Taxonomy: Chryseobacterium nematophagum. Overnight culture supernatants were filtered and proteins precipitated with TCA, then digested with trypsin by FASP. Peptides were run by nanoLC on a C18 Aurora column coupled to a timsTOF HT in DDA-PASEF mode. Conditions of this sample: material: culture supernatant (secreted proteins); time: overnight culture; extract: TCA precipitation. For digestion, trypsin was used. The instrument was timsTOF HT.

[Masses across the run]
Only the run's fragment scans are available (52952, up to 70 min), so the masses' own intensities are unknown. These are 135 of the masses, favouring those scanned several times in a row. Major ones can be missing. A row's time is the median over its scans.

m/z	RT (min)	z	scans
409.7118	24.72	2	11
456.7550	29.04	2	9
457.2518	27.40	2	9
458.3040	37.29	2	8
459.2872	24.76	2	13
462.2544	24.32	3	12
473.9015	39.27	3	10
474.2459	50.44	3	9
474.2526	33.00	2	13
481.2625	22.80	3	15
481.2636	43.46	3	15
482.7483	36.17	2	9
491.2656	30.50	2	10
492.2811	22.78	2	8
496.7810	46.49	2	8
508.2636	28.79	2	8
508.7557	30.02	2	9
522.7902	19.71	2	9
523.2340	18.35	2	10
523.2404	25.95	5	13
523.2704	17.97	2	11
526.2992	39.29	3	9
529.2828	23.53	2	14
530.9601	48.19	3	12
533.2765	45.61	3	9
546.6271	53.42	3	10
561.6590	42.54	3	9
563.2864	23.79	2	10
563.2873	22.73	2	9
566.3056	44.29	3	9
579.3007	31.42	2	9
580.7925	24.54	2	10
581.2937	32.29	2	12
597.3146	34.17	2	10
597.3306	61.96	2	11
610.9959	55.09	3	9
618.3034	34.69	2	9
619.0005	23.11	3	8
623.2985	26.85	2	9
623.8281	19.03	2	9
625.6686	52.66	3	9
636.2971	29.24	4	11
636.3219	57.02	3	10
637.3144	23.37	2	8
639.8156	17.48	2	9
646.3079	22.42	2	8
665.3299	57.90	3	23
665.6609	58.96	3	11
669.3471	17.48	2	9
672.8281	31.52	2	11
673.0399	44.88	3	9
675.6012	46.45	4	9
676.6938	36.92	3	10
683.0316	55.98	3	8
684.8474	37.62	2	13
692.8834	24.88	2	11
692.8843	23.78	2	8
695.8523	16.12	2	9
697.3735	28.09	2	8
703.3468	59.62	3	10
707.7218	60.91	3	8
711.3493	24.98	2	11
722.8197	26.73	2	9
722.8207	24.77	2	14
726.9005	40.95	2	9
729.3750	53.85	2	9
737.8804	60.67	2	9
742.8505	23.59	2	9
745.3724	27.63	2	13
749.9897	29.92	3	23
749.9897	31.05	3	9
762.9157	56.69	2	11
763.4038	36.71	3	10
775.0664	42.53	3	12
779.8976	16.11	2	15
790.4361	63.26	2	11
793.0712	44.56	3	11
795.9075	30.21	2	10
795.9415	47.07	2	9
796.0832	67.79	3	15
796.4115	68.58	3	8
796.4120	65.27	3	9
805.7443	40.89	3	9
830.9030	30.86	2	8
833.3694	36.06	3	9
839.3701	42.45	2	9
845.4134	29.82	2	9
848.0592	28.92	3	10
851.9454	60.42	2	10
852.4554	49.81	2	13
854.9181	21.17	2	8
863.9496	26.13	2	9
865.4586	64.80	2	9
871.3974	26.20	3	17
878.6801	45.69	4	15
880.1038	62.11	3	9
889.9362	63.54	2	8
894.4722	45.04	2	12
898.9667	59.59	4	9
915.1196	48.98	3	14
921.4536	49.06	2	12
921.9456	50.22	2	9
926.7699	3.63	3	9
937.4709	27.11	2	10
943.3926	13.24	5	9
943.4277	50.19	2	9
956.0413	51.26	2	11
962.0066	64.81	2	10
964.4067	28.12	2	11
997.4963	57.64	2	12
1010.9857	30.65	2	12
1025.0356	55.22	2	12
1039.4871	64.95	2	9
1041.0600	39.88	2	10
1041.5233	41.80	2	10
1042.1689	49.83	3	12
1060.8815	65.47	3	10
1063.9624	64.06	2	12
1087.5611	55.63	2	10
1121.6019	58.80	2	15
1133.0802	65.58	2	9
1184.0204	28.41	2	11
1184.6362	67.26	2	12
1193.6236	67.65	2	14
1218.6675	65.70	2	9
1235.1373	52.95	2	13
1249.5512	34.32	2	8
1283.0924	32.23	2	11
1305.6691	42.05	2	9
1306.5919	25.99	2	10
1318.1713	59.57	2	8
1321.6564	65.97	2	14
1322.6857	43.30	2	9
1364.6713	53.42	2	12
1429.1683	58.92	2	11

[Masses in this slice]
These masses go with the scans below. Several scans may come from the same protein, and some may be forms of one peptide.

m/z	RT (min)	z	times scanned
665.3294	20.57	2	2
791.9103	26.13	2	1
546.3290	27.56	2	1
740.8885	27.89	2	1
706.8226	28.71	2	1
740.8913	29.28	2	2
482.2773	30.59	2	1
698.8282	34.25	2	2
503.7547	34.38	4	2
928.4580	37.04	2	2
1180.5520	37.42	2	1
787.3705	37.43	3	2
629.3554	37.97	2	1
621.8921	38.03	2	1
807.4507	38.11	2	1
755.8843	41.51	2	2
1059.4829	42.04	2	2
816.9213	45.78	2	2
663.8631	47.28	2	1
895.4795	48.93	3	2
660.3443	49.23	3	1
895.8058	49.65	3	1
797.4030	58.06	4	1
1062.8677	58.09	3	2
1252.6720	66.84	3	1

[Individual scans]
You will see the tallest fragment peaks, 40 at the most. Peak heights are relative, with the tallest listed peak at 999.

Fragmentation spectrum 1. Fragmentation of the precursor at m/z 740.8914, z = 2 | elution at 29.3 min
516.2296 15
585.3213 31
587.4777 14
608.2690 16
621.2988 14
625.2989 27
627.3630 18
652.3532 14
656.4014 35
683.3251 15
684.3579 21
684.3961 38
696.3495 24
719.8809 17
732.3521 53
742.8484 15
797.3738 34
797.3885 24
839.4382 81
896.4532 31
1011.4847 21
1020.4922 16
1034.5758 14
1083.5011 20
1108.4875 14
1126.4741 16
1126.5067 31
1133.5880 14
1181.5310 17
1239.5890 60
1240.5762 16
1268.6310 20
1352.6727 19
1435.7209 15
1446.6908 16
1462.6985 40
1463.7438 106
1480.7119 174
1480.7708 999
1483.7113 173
Interpreted peaks:
625.2989	y5
797.3738	y7
896.4532	y8
1011.4847	y9
1126.5067	y10
1239.5890	y11
1352.6727	y12
585.3213	b5
684.3961	b6
1133.5880	b10
608.2690	y5-NH3
1108.4875	y10-H2O
656.4014	a6
1480.7708	precursor
Shortlist:
- KILDDVTANYNSK (0.99)

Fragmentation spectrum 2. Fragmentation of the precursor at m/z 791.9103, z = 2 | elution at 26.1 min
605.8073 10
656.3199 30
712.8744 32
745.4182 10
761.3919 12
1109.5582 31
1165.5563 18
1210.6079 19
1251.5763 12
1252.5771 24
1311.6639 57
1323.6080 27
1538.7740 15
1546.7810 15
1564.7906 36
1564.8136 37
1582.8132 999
Interpreted peaks:
745.4182	y6
1109.5582	y9
1210.6079	y10
605.8073	y10^2
1311.6639	y11
656.3199	y11^2
712.8744	y12^2
1252.5771	b11
1323.6080	b12
1582.8132	precursor
Shortlist:
- GTLTTSNYREEALK (0.99)

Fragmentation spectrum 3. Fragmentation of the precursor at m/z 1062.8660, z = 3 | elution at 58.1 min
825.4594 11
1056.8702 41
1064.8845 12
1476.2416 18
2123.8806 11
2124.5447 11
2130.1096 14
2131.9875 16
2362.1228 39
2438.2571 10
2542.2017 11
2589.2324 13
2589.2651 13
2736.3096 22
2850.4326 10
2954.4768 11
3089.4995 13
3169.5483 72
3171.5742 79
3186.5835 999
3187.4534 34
Interpreted peaks:
2362.1228	y20
2589.2324	y22
2736.3096	y23
825.4594	b7
2542.2017	b22
3186.5835	precursor
Shortlist:
- VHTLFNISEVC(cam)DILQENGELTENEVKR (0.60)

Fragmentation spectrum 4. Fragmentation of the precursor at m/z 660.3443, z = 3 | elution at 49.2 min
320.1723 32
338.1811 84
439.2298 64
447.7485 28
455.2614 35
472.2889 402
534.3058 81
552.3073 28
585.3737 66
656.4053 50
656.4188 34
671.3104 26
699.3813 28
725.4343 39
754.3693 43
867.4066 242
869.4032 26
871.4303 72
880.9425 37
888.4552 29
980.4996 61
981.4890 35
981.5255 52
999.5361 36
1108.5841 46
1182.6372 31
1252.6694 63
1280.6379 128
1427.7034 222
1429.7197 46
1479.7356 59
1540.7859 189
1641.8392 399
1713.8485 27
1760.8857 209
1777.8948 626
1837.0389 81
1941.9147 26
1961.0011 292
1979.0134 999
Interpreted peaks:
338.1811	y2
439.2298	y3
552.3073	y4
447.7485	y7^2
699.3813	y12^2
1427.7034	b13
1540.7859	b14
1641.8392	b15
320.1723	y2-H2O
534.3058	y4-H2O
1979.0134	precursor
Shortlist:
- TPDHMALVYGDVKLTYR (0.90)

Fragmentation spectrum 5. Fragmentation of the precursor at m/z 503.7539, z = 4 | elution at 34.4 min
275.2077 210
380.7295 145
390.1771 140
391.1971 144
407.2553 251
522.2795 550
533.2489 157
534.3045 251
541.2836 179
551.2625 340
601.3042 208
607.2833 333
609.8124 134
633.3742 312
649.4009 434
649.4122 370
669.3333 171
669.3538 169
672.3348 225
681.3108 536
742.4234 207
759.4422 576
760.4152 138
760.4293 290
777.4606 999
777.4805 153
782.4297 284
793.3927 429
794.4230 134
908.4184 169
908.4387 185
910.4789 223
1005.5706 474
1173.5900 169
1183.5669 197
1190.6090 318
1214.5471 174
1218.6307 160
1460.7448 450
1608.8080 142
Interpreted peaks:
681.3108	y5
672.3348	y11^2
407.2553	b3
522.2795	b4
669.3538	b5
782.4297	b6
541.2836	b9^2
1218.6307	b10
609.8124	b10^2
1460.7448	b12
607.2833	y10-NH3^2
601.3042	b10-NH3^2
Shortlist:
- RIHDFLQGNHIEFEEK (0.99)

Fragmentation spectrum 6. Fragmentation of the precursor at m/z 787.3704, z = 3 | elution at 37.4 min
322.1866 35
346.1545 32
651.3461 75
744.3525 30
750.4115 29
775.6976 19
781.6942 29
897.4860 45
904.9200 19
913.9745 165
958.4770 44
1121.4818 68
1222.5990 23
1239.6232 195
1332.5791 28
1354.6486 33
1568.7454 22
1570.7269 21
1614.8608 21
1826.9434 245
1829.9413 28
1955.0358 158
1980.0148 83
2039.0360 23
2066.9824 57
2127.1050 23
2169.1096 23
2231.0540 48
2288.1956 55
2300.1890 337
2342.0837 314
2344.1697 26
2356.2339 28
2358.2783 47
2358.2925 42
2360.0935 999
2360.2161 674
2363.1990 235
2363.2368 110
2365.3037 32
Interpreted peaks:
651.3461	y5
750.4115	y6
897.4860	y7
1239.6232	y10
1354.6486	y11
1568.7454	y13
2231.0540	y18
744.3525	y18^3
1121.4818	b9
1332.5791	b11
1222.5990	y10-NH3
781.6942	precursor-NH3^3
2360.0935	precursor
Shortlist:
- EYKENQDVDPNMFVFDKNK (0.90)

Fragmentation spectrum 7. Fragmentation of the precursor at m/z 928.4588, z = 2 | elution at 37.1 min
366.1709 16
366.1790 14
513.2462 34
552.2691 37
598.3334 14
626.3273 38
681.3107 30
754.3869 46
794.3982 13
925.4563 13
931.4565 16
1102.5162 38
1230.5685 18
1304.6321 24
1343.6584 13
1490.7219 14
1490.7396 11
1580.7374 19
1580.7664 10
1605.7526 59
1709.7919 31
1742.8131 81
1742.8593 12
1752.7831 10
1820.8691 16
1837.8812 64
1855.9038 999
Interpreted peaks:
552.2691	y4
681.3107	y5
794.3982	y6
931.4565	y7
1102.5162	y9
1230.5685	y10
1343.6584	y11
1490.7219	y12
1605.7526	y13
1742.8131	y14
366.1790	b3
513.2462	b4
626.3273	b5
754.3869	b6
925.4563	b8
1304.6321	b11
1580.7374	b13
1709.7919	b14
598.3334	a5
1855.9038	precursor
Shortlist:
- IHDFLQGNHIEFEEK (0.99)

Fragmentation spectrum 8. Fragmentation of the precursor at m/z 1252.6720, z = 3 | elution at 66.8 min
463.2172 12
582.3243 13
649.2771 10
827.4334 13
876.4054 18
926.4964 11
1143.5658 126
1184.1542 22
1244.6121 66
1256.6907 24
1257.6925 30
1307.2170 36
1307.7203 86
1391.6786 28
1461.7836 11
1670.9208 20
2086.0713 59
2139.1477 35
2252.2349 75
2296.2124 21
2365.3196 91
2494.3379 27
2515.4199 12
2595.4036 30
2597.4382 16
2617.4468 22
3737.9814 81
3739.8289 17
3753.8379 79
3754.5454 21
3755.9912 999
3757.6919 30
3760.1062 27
Interpreted peaks:
463.2172	y5
649.2771	y7
876.4054	y9
1143.5658	y12
1244.6121	y13
1391.6786	y14
2086.0713	y20
2296.2124	y22
1670.9208	b17
2139.1477	b21
2252.2349	b22
2365.3196	b23
1256.6907	b24^2
1307.2170	b25^2
2595.4036	b25-H2O
3755.9912	precursor
1307.7203	b25^2+i
Shortlist:
- IALSHPNVIGGVSQSPIPEEILLFTPGINLADSGDGK (0.90)

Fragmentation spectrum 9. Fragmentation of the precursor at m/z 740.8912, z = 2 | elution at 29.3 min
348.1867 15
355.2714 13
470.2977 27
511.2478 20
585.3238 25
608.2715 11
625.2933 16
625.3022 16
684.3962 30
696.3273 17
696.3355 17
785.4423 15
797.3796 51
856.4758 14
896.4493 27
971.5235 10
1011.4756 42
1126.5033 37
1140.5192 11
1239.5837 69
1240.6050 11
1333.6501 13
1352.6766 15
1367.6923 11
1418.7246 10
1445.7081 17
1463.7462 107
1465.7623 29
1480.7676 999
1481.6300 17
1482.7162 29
The same precursor as scan 1 and at about the same time. Recurring here: scan 1's b6, y5, y7, y8, y9, y10, y11 and y12.
Interpreted peaks:
348.1867	y3
511.2478	y4
625.2933	y5
696.3273	y6
797.3796	y7
896.4493	y8
1011.4756	y9
1126.5033	y10
1239.5837	y11
1352.6766	y12
355.2714	b3
470.2977	b4
585.3238	b5
684.3962	b6
785.4423	b7
856.4758	b8
608.2715	y5-NH3
1480.7676	precursor
Shortlist:
- KILDDVTANYNSK (0.99)

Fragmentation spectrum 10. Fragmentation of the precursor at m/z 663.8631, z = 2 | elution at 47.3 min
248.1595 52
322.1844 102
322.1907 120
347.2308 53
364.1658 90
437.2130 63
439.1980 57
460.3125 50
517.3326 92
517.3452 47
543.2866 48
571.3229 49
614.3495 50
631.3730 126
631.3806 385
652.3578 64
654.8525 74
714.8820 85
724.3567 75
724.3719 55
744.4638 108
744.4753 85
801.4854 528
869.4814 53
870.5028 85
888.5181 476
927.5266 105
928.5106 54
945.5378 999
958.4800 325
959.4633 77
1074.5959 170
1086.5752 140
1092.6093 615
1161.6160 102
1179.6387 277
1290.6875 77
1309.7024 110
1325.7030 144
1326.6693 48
Interpreted peaks:
248.1595	y2
347.2308	y3
460.3125	y4
517.3326	y5
631.3806	y6
744.4638	y7
801.4854	y8
888.5181	y9
945.5378	y10
1092.6093	y11
1179.6387	y12
439.1980	b4
614.3495	y6-NH3
870.5028	y9-H2O
927.5266	y10-H2O
928.5106	y10-NH3
1074.5959	y11-H2O
364.1658	b3-H2O
654.8525	precursor-H2O^2
Shortlist:
- FSFGSGINGLVTK (0.99)

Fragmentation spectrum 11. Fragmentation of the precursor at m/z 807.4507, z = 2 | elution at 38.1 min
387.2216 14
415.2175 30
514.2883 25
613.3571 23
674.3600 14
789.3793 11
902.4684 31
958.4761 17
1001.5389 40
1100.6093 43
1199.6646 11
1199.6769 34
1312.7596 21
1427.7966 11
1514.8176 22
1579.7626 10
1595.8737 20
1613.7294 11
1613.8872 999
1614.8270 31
Interpreted peaks:
674.3600	y6
789.3793	y7
902.4684	y8
1001.5389	y9
1100.6093	y10
1199.6769	y11
1312.7596	y12
1427.7966	y13
1514.8176	y14
415.2175	b4
514.2883	b5
613.3571	b6
387.2216	a4
1613.8872	precursor
Shortlist:
- VSDIVVVLDREQGGK (0.99)

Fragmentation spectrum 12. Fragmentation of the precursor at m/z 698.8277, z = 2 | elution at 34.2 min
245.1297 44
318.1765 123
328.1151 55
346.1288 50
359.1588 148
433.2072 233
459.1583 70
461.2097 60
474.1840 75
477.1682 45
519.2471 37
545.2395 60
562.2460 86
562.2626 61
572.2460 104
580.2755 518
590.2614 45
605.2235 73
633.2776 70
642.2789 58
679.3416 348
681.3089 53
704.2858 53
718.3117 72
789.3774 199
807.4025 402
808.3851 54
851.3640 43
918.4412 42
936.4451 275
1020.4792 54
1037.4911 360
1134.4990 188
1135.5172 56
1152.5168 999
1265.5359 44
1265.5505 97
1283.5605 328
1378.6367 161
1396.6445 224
Interpreted peaks:
318.1765	y3
433.2072	y4
580.2755	y5
679.3416	y6
807.4025	y7
936.4451	y8
1037.4911	y9
519.2471	y9^2
1152.5168	y10
1283.5605	y11
642.2789	y11^2
245.1297	b2
461.2097	b4
718.3117	b6
562.2626	y5-H2O
789.3774	y7-H2O
918.4412	y8-H2O
1020.4792	y9-NH3
1134.4990	y10-H2O
1265.5505	y11-H2O
633.2776	y11-H2O^2
572.2460	b5-H2O
1396.6445	precursor
359.1588	internal TEQ
474.1840	internal DTEQ
477.1682	internal MDTE
Shortlist:
- IMDTEQVFDGNK (0.99)

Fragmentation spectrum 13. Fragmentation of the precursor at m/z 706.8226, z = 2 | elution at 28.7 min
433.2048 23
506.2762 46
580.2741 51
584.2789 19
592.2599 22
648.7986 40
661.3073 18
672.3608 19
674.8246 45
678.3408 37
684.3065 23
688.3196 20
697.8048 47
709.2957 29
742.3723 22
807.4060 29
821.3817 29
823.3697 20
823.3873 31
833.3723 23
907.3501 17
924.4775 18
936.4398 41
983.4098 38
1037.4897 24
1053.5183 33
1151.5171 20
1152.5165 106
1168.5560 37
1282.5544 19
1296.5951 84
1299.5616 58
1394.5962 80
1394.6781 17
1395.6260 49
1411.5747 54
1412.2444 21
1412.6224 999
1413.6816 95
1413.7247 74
Against scan 12, this peptide measures about 15.99 Da heavier. The peaks in common include that scan's y4, y5, y7, y8, y9 and y10. Moved by the same mass: scan 12's y11 to 1299.5616.
Interpreted peaks:
433.2048	y4
580.2741	y5
807.4060	y7
936.4398	y8
1037.4897	y9
1152.5165	y10
1299.5616	y11
833.3723	b7
674.8246	precursor-CH4SO^2
Shortlist:
- IM(ox)DTEQVFDGNK (0.99)

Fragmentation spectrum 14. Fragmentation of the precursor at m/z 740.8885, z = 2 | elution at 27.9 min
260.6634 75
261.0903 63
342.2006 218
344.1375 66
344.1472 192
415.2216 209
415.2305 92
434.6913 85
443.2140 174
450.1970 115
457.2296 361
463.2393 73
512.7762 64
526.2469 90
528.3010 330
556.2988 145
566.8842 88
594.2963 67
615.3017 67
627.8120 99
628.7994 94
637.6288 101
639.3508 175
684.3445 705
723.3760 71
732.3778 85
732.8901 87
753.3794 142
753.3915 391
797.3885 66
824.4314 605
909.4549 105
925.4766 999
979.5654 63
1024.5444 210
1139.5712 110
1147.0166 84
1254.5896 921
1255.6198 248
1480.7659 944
Interpreted peaks:
639.3508	y5
753.3915	y6
824.4314	y7
925.4766	y8
463.2393	y8^2
1024.5444	y9
512.7762	y9^2
1139.5712	y10
1254.5896	y11
684.3445	y12^2
342.2006	b3
457.2296	b4
556.2988	b5
528.3010	a5
732.3778	precursor-NH3^2
1480.7659	precursor
344.1472	internal LDD
443.2140	internal LDDV
450.1970	internal TANY
Shortlist:
- ILDDVTANYNSKK (0.99)

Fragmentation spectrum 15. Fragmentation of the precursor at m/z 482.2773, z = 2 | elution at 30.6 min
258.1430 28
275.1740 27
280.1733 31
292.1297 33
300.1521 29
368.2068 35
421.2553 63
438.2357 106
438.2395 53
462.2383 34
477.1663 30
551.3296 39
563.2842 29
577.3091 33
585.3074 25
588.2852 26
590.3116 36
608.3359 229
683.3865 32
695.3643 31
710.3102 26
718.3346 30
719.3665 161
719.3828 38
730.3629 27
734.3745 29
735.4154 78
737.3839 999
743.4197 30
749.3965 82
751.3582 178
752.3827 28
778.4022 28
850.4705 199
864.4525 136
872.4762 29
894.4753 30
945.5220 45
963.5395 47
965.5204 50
Interpreted peaks:
275.1740	y2
438.2357	y3
551.3296	y4
608.3359	y5
737.3839	y6
850.4705	y7
258.1430	y2-NH3
719.3665	y6-H2O
292.1297	internal YQ
462.2383	internal GIYQ
Shortlist:
- LIEGIYQK (0.99)

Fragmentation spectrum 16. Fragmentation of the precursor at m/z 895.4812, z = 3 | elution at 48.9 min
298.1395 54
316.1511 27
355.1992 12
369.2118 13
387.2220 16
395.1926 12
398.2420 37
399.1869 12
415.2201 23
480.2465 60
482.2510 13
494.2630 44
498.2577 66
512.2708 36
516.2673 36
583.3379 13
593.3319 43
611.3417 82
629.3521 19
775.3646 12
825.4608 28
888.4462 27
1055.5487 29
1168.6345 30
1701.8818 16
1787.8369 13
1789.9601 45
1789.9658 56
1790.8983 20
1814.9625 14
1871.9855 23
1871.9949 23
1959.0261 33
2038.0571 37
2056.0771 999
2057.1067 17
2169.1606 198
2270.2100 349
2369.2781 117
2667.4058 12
Interpreted peaks:
398.2420	y4
825.4608	y9
1055.5487	y11
1168.6345	y12
1701.8818	y16
1814.9625	y17
1871.9855	y18
1959.0261	y19
2056.0771	y20
2169.1606	y21
2270.2100	y22
2369.2781	y23
316.1511	b3
415.2201	b4
516.2673	b5
629.3521	b6
2038.0571	y20-H2O
298.1395	b3-H2O
498.2577	b5-H2O
611.3417	b6-H2O
387.2220	a4
355.1992	internal LPSG
Shortlist:
- ESVVTLPSGLQYEIITEGNGAKPGPK (0.90)

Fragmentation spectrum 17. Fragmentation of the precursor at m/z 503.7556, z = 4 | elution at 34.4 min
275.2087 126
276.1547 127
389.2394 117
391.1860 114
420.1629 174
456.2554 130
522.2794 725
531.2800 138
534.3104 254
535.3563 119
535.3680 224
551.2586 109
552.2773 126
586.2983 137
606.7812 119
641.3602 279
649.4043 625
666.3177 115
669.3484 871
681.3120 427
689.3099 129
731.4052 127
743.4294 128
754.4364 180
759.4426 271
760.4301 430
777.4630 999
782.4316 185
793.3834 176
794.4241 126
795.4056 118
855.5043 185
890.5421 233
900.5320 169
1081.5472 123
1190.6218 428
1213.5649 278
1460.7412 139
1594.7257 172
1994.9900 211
Same precursor as scan 5 and at about the same time. Shared peaks include scan 5's b4, b5, b6, b12 and y5.
Interpreted peaks:
276.1547	y2
681.3120	y5
522.2794	b4
669.3484	b5
782.4316	b6
1081.5472	b9
1460.7412	b12
1213.5649	y10-NH3
606.7812	y10-H2O^2
389.2394	b3-H2O
795.4056	b13-H2O^2
754.4364	a6
Shortlist:
- RIHDFLQGNHIEFEEK (0.90)

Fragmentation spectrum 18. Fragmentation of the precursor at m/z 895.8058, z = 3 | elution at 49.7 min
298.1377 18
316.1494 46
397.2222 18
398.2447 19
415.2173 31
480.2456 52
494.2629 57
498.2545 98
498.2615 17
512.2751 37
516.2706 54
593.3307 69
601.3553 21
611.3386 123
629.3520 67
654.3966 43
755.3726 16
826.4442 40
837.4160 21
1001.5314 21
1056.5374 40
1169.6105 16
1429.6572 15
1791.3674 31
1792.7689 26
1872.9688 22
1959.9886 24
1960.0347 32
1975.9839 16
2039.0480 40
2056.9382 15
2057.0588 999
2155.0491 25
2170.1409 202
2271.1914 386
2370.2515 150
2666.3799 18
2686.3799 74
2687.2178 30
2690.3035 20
Compared with scan 16, the neutral mass is about 0.97 Da heavier. Shared peaks include that scan's b3, b4, b5, b6 and y4. Shifted by that mass: that scan's y9 to 826.4442, y11 to 1056.5374, y12 to 1169.6105, y18 to 1872.9688, y19 to 1959.9886.
Interpreted peaks:
398.2447	y4
654.3966	y7
826.4442	y9
1056.5374	y11
1169.6105	y12
1872.9688	y18
1959.9886	y19
2057.0588	y20
2170.1409	y21
2271.1914	y22
2370.2515	y23
316.1494	b3
415.2173	b4
516.2706	b5
629.3520	b6
2039.0480	y20-H2O
298.1377	b3-H2O
498.2545	b5-H2O
611.3386	b6-H2O
601.3553	a6
Shortlist:
- ESVVTLPSGLQYEIITEGN(deam)GAKPGPK (0.90)

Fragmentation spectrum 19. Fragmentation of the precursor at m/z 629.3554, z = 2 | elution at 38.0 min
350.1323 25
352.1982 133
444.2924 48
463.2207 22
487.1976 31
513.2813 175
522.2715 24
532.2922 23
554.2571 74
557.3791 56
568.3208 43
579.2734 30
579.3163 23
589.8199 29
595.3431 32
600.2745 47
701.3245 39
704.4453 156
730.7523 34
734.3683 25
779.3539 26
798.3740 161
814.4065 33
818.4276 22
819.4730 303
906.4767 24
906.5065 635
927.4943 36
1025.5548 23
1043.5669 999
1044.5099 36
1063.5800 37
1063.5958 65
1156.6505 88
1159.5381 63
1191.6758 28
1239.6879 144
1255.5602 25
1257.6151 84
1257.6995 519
Interpreted peaks:
444.2924	y4
557.3791	y5
704.4453	y6
819.4730	y7
906.5065	y8
1043.5669	y9
1156.6505	y10
352.1982	b3
554.2571	b5
701.3245	b6
814.4065	b7
927.4943	b8
1025.5548	y9-H2O
513.2813	y9-H2O^2
1257.6995	precursor
350.1323	internal SDF
463.2207	internal SDFI
487.1976	internal HSDF
Shortlist:
- TLHSDFIIVGR (0.99)

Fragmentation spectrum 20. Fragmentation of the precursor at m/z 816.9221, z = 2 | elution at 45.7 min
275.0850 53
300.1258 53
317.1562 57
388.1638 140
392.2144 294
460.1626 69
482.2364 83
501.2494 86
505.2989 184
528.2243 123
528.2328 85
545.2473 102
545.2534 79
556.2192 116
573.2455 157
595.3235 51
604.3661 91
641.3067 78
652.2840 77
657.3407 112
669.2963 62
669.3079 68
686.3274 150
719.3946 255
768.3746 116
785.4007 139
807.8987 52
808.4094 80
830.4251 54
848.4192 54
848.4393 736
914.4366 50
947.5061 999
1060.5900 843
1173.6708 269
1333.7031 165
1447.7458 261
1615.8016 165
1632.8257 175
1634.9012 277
Interpreted peaks:
392.2144	y4
505.2989	y5
604.3661	y6
719.3946	y7
848.4393	y8
947.5061	y9
1060.5900	y10
1173.6708	y11
1333.7031	y12
1447.7458	y13
460.1626	b4
573.2455	b5
686.3274	b6
785.4007	b7
914.4366	b8
830.4251	y8-H2O
556.2192	b5-NH3
669.3079	b6-NH3
768.3746	b7-NH3
545.2534	a5
808.4094	precursor-NH3^2
1632.8257	precursor
388.1638	internal NC(cam)L
501.2494	internal NC(cam)LL
Shortlist:
- GQNC(cam)LLVEDVITSGK (0.99)

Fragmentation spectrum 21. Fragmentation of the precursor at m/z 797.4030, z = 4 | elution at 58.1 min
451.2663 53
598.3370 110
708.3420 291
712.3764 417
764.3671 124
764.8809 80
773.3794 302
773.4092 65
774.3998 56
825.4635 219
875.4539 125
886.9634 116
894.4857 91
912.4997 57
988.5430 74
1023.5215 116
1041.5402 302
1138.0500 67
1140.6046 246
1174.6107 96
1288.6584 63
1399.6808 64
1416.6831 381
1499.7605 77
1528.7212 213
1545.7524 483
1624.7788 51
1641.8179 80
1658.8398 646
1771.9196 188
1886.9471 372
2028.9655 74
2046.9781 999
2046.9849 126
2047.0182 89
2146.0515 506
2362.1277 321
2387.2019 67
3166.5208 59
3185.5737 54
Interpreted peaks:
774.3998	y6
875.4539	y7
988.5430	y8
1174.6107	y10
1288.6584	y11
1545.7524	y13
773.3794	y13^2
1658.8398	y14
1771.9196	y15
1886.9471	y16
2046.9781	y17
2146.0515	y18
1138.0500	y19^2
2362.1277	y20
451.2663	b4
598.3370	b5
712.3764	b6
825.4635	b7
912.4997	b8
1041.5402	b9
1140.6046	b10
708.3420	b12^2
764.8809	b13^2
1641.8179	b14
1399.6808	y12-H2O
764.3671	y13-H2O^2
2028.9655	y17-H2O
1416.6831	y24-NH3^2
894.4857	b8-H2O
1023.5215	b9-H2O
Shortlist:
- VHTLFNISEVC(cam)DILQENGELTENEVKR (0.98)

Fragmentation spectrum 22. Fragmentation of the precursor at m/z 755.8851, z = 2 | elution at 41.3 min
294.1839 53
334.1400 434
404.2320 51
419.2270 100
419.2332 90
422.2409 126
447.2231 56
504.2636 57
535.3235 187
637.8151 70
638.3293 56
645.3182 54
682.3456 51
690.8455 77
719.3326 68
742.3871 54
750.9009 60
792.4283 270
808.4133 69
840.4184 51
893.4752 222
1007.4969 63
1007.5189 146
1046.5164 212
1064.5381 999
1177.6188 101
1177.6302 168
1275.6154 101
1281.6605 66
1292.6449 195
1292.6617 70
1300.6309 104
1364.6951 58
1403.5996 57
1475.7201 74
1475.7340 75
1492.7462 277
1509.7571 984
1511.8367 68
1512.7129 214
Interpreted peaks:
294.1839	y2
422.2409	y3
535.3235	y4
792.4283	y6
893.4752	y7
1007.5189	y8
504.2636	y8^2
1064.5381	y9
1177.6188	y10
1292.6449	y11
682.3456	y12^2
334.1400	b3
447.2231	b4
719.3326	b7
404.2320	y3-H2O
1046.5164	y9-H2O
1275.6154	y11-NH3
637.8151	y11-H2O^2
419.2270	a4
Shortlist:
- FADIGNTQELQFK (0.99)

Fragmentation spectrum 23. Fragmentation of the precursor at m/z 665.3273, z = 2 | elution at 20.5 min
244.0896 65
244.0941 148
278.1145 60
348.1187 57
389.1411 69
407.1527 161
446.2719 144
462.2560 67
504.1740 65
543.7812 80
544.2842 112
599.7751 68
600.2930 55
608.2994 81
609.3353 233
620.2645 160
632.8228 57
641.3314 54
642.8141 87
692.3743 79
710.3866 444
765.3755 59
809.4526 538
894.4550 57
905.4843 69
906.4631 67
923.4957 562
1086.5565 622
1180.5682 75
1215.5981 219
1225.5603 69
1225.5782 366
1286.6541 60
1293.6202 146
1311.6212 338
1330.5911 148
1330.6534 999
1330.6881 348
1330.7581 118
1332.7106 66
Interpreted peaks:
446.2719	y4
609.3353	y5
710.3866	y6
809.4526	y7
923.4957	y8
462.2560	y8^2
1086.5565	y9
543.7812	y9^2
1215.5981	y10
608.2994	y10^2
244.0941	b2
407.1527	b3
620.2645	b5
692.3743	y6-H2O
905.4843	y8-H2O
906.4631	y8-NH3
389.1411	b3-H2O
504.1740	b4-NH3
278.1145	internal YN
Shortlist:
- NEYNVTYNGKK (0.99)

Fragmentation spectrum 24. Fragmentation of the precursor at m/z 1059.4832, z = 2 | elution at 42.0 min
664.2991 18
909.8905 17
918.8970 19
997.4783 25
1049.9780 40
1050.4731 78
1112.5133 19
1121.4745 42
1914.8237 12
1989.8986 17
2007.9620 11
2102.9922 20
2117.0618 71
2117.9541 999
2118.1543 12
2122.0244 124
Relative to scan 6, this peptide measures about 242.14 Da lighter. The peaks in common include that scan's b9. Shifted by that mass: that scan's y10 to 997.4783 (y8 here), y11 to 1112.5133 (y9 here).
Interpreted peaks:
997.4783	y8
1112.5133	y9
664.2991	b5
1121.4745	b9
1050.4731	precursor-H2O^2
2117.9541	precursor
Shortlist:
- EYKENQDVDPNMFVFDK (0.60)

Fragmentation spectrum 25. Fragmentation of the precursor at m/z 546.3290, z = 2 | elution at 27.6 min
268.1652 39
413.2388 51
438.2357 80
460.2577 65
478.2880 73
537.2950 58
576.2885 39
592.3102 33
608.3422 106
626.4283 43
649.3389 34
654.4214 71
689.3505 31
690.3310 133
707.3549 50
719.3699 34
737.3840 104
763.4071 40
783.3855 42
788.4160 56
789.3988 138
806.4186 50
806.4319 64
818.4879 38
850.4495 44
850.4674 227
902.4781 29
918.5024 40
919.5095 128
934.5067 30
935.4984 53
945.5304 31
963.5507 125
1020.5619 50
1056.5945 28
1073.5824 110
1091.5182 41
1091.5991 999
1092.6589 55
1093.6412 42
Relative to scan 15, this peptide measures about 128.10 Da heavier. Recurring here: scan 15's y3, y5, y6 and y7.
Interpreted peaks:
438.2357	y3
608.3422	y5
737.3840	y6
850.4674	y7
963.5507	y8
654.4214	b6
719.3699	y6-H2O
626.4283	a6
413.2388	internal LIEG
Shortlist:
- KLIEGIYQK (0.99)
Further peaks fit a co-eluting peptide: ATLVNDFRR (2+), giving y3 478.2880, y5 707.3549, y6 806.4319, y7 919.5095, y8 1020.5619

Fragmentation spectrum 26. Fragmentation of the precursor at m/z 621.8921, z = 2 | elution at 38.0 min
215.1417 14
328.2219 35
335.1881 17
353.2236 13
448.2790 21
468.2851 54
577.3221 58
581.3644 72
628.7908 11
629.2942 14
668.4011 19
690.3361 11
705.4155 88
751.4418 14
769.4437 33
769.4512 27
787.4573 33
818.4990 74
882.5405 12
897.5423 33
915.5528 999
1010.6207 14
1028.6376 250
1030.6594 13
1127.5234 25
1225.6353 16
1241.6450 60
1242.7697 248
Interpreted peaks:
335.1881	y3
448.2790	y4
577.3221	y5
705.4155	y6
818.4990	y7
915.5528	y8
1028.6376	y9
215.1417	b2
328.2219	b3
897.5423	y8-H2O
1010.6207	y9-H2O
1242.7697	precursor
468.2851	internal PLKE
581.3644	internal PLKEL
668.4011	internal PLKELS
Shortlist:
- TIIPLKELSTK (0.99)

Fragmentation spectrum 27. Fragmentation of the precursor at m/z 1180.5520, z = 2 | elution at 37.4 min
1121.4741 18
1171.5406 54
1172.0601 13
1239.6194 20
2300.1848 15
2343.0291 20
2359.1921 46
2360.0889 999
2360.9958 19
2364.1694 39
Interpreted peaks:
1239.6194	y10
1121.4741	b9
1171.5406	precursor-H2O^2
2360.0889	precursor
Shortlist:
- EYKENQDVDPNMFVFDKNK (0.60)

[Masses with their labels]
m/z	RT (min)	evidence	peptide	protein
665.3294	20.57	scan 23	NEYNVTYNGKK	Outer membrane lipoprotein carrier protein LolA (A0A3M7LB71)
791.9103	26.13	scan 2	GTLTTSNYREEALK	pyrE
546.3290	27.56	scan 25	KLIEGIYQK	pyrE
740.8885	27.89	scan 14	ILDDVTANYNSKK	Outer membrane lipoprotein carrier protein LolA (A0A3M7LB71)
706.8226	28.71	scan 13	IM(ox)DTEQVFDGNK	Outer membrane lipoprotein carrier protein LolA (A0A3M7LB71)
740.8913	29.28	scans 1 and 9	KILDDVTANYNSK	Outer membrane lipoprotein carrier protein LolA (A0A3M7LB71)
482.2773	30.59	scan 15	LIEGIYQK	pyrE
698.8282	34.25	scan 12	IMDTEQVFDGNK	Outer membrane lipoprotein carrier protein LolA (A0A3M7LB71)
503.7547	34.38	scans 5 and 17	RIHDFLQGNHIEFEEK	pyrE
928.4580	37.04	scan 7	IHDFLQGNHIEFEEK	pyrE
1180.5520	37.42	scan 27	EYKENQDVDPNMFVFDKNK (uncertain)	Outer membrane lipoprotein carrier protein LolA (A0A3M7LB71), if the peptide is right
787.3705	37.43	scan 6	EYKENQDVDPNMFVFDKNK	Outer membrane lipoprotein carrier protein LolA (A0A3M7LB71)
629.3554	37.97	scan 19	TLHSDFIIVGR	pyrE
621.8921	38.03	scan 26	TIIPLKELSTK	pyrE
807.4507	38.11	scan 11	VSDIVVVLDREQGGK	pyrE
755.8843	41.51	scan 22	FADIGNTQELQFK	pyrE
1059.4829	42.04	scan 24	EYKENQDVDPNMFVFDK (uncertain)	Outer membrane lipoprotein carrier protein LolA (A0A3M7LB71), if the peptide is right
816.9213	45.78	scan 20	GQNC(cam)LLVEDVITSGK	pyrE
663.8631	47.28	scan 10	FSFGSGINGLVTK	Outer membrane lipoprotein carrier protein LolA (A0A3M7LB71)
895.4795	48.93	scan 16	ESVVTLPSGLQYEIITEGNGAKPGPK	Peptidyl-prolyl cis-trans isomerase (A0A3M7TJ13)
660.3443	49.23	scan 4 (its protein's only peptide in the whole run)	TPDHMALVYGDVKLTYR	Amino acid adenylation domain-containing protein (A0A3M7THR1) (rests on one peptide)
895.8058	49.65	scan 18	ESVVTLPSGLQYEIITEGN(deam)GAKPGPK	Peptidyl-prolyl cis-trans isomerase (A0A3M7TJ13)
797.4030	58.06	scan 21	VHTLFNISEVC(cam)DILQENGELTENEVKR	pyrE
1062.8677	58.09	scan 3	VHTLFNISEVC(cam)DILQENGELTENEVKR (uncertain)	pyrE, if the peptide is right
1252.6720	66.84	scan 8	IALSHPNVIGGVSQSPIPEEILLFTPGINLADSGDGK	pyrE

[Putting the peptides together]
- Scans 1, 6, 9, 10, 12, 13, 14 and 23: 6 peptides of Outer membrane lipoprotein carrier protein LolA (D1631_10595, A0A3M7LB71). These scans cover residues 32-45, 51-63, 80-91, 125-135 and 188-206 of its 215 residues. Scans 24 and 27 may belong here too.
- Scans 2, 5, 7, 8, 11, 15, 17, 19, 20, 21, 22, 25 and 26: 12 peptides of Orotate phosphoribosyltransferase (pyrE, A0A3M7L7F2). These scans cover residues 101-124, 140-154, 164-205, 277-287, 298-310, 352-402 and 415-425 of its 459 residues. Scan 3 may belong here too.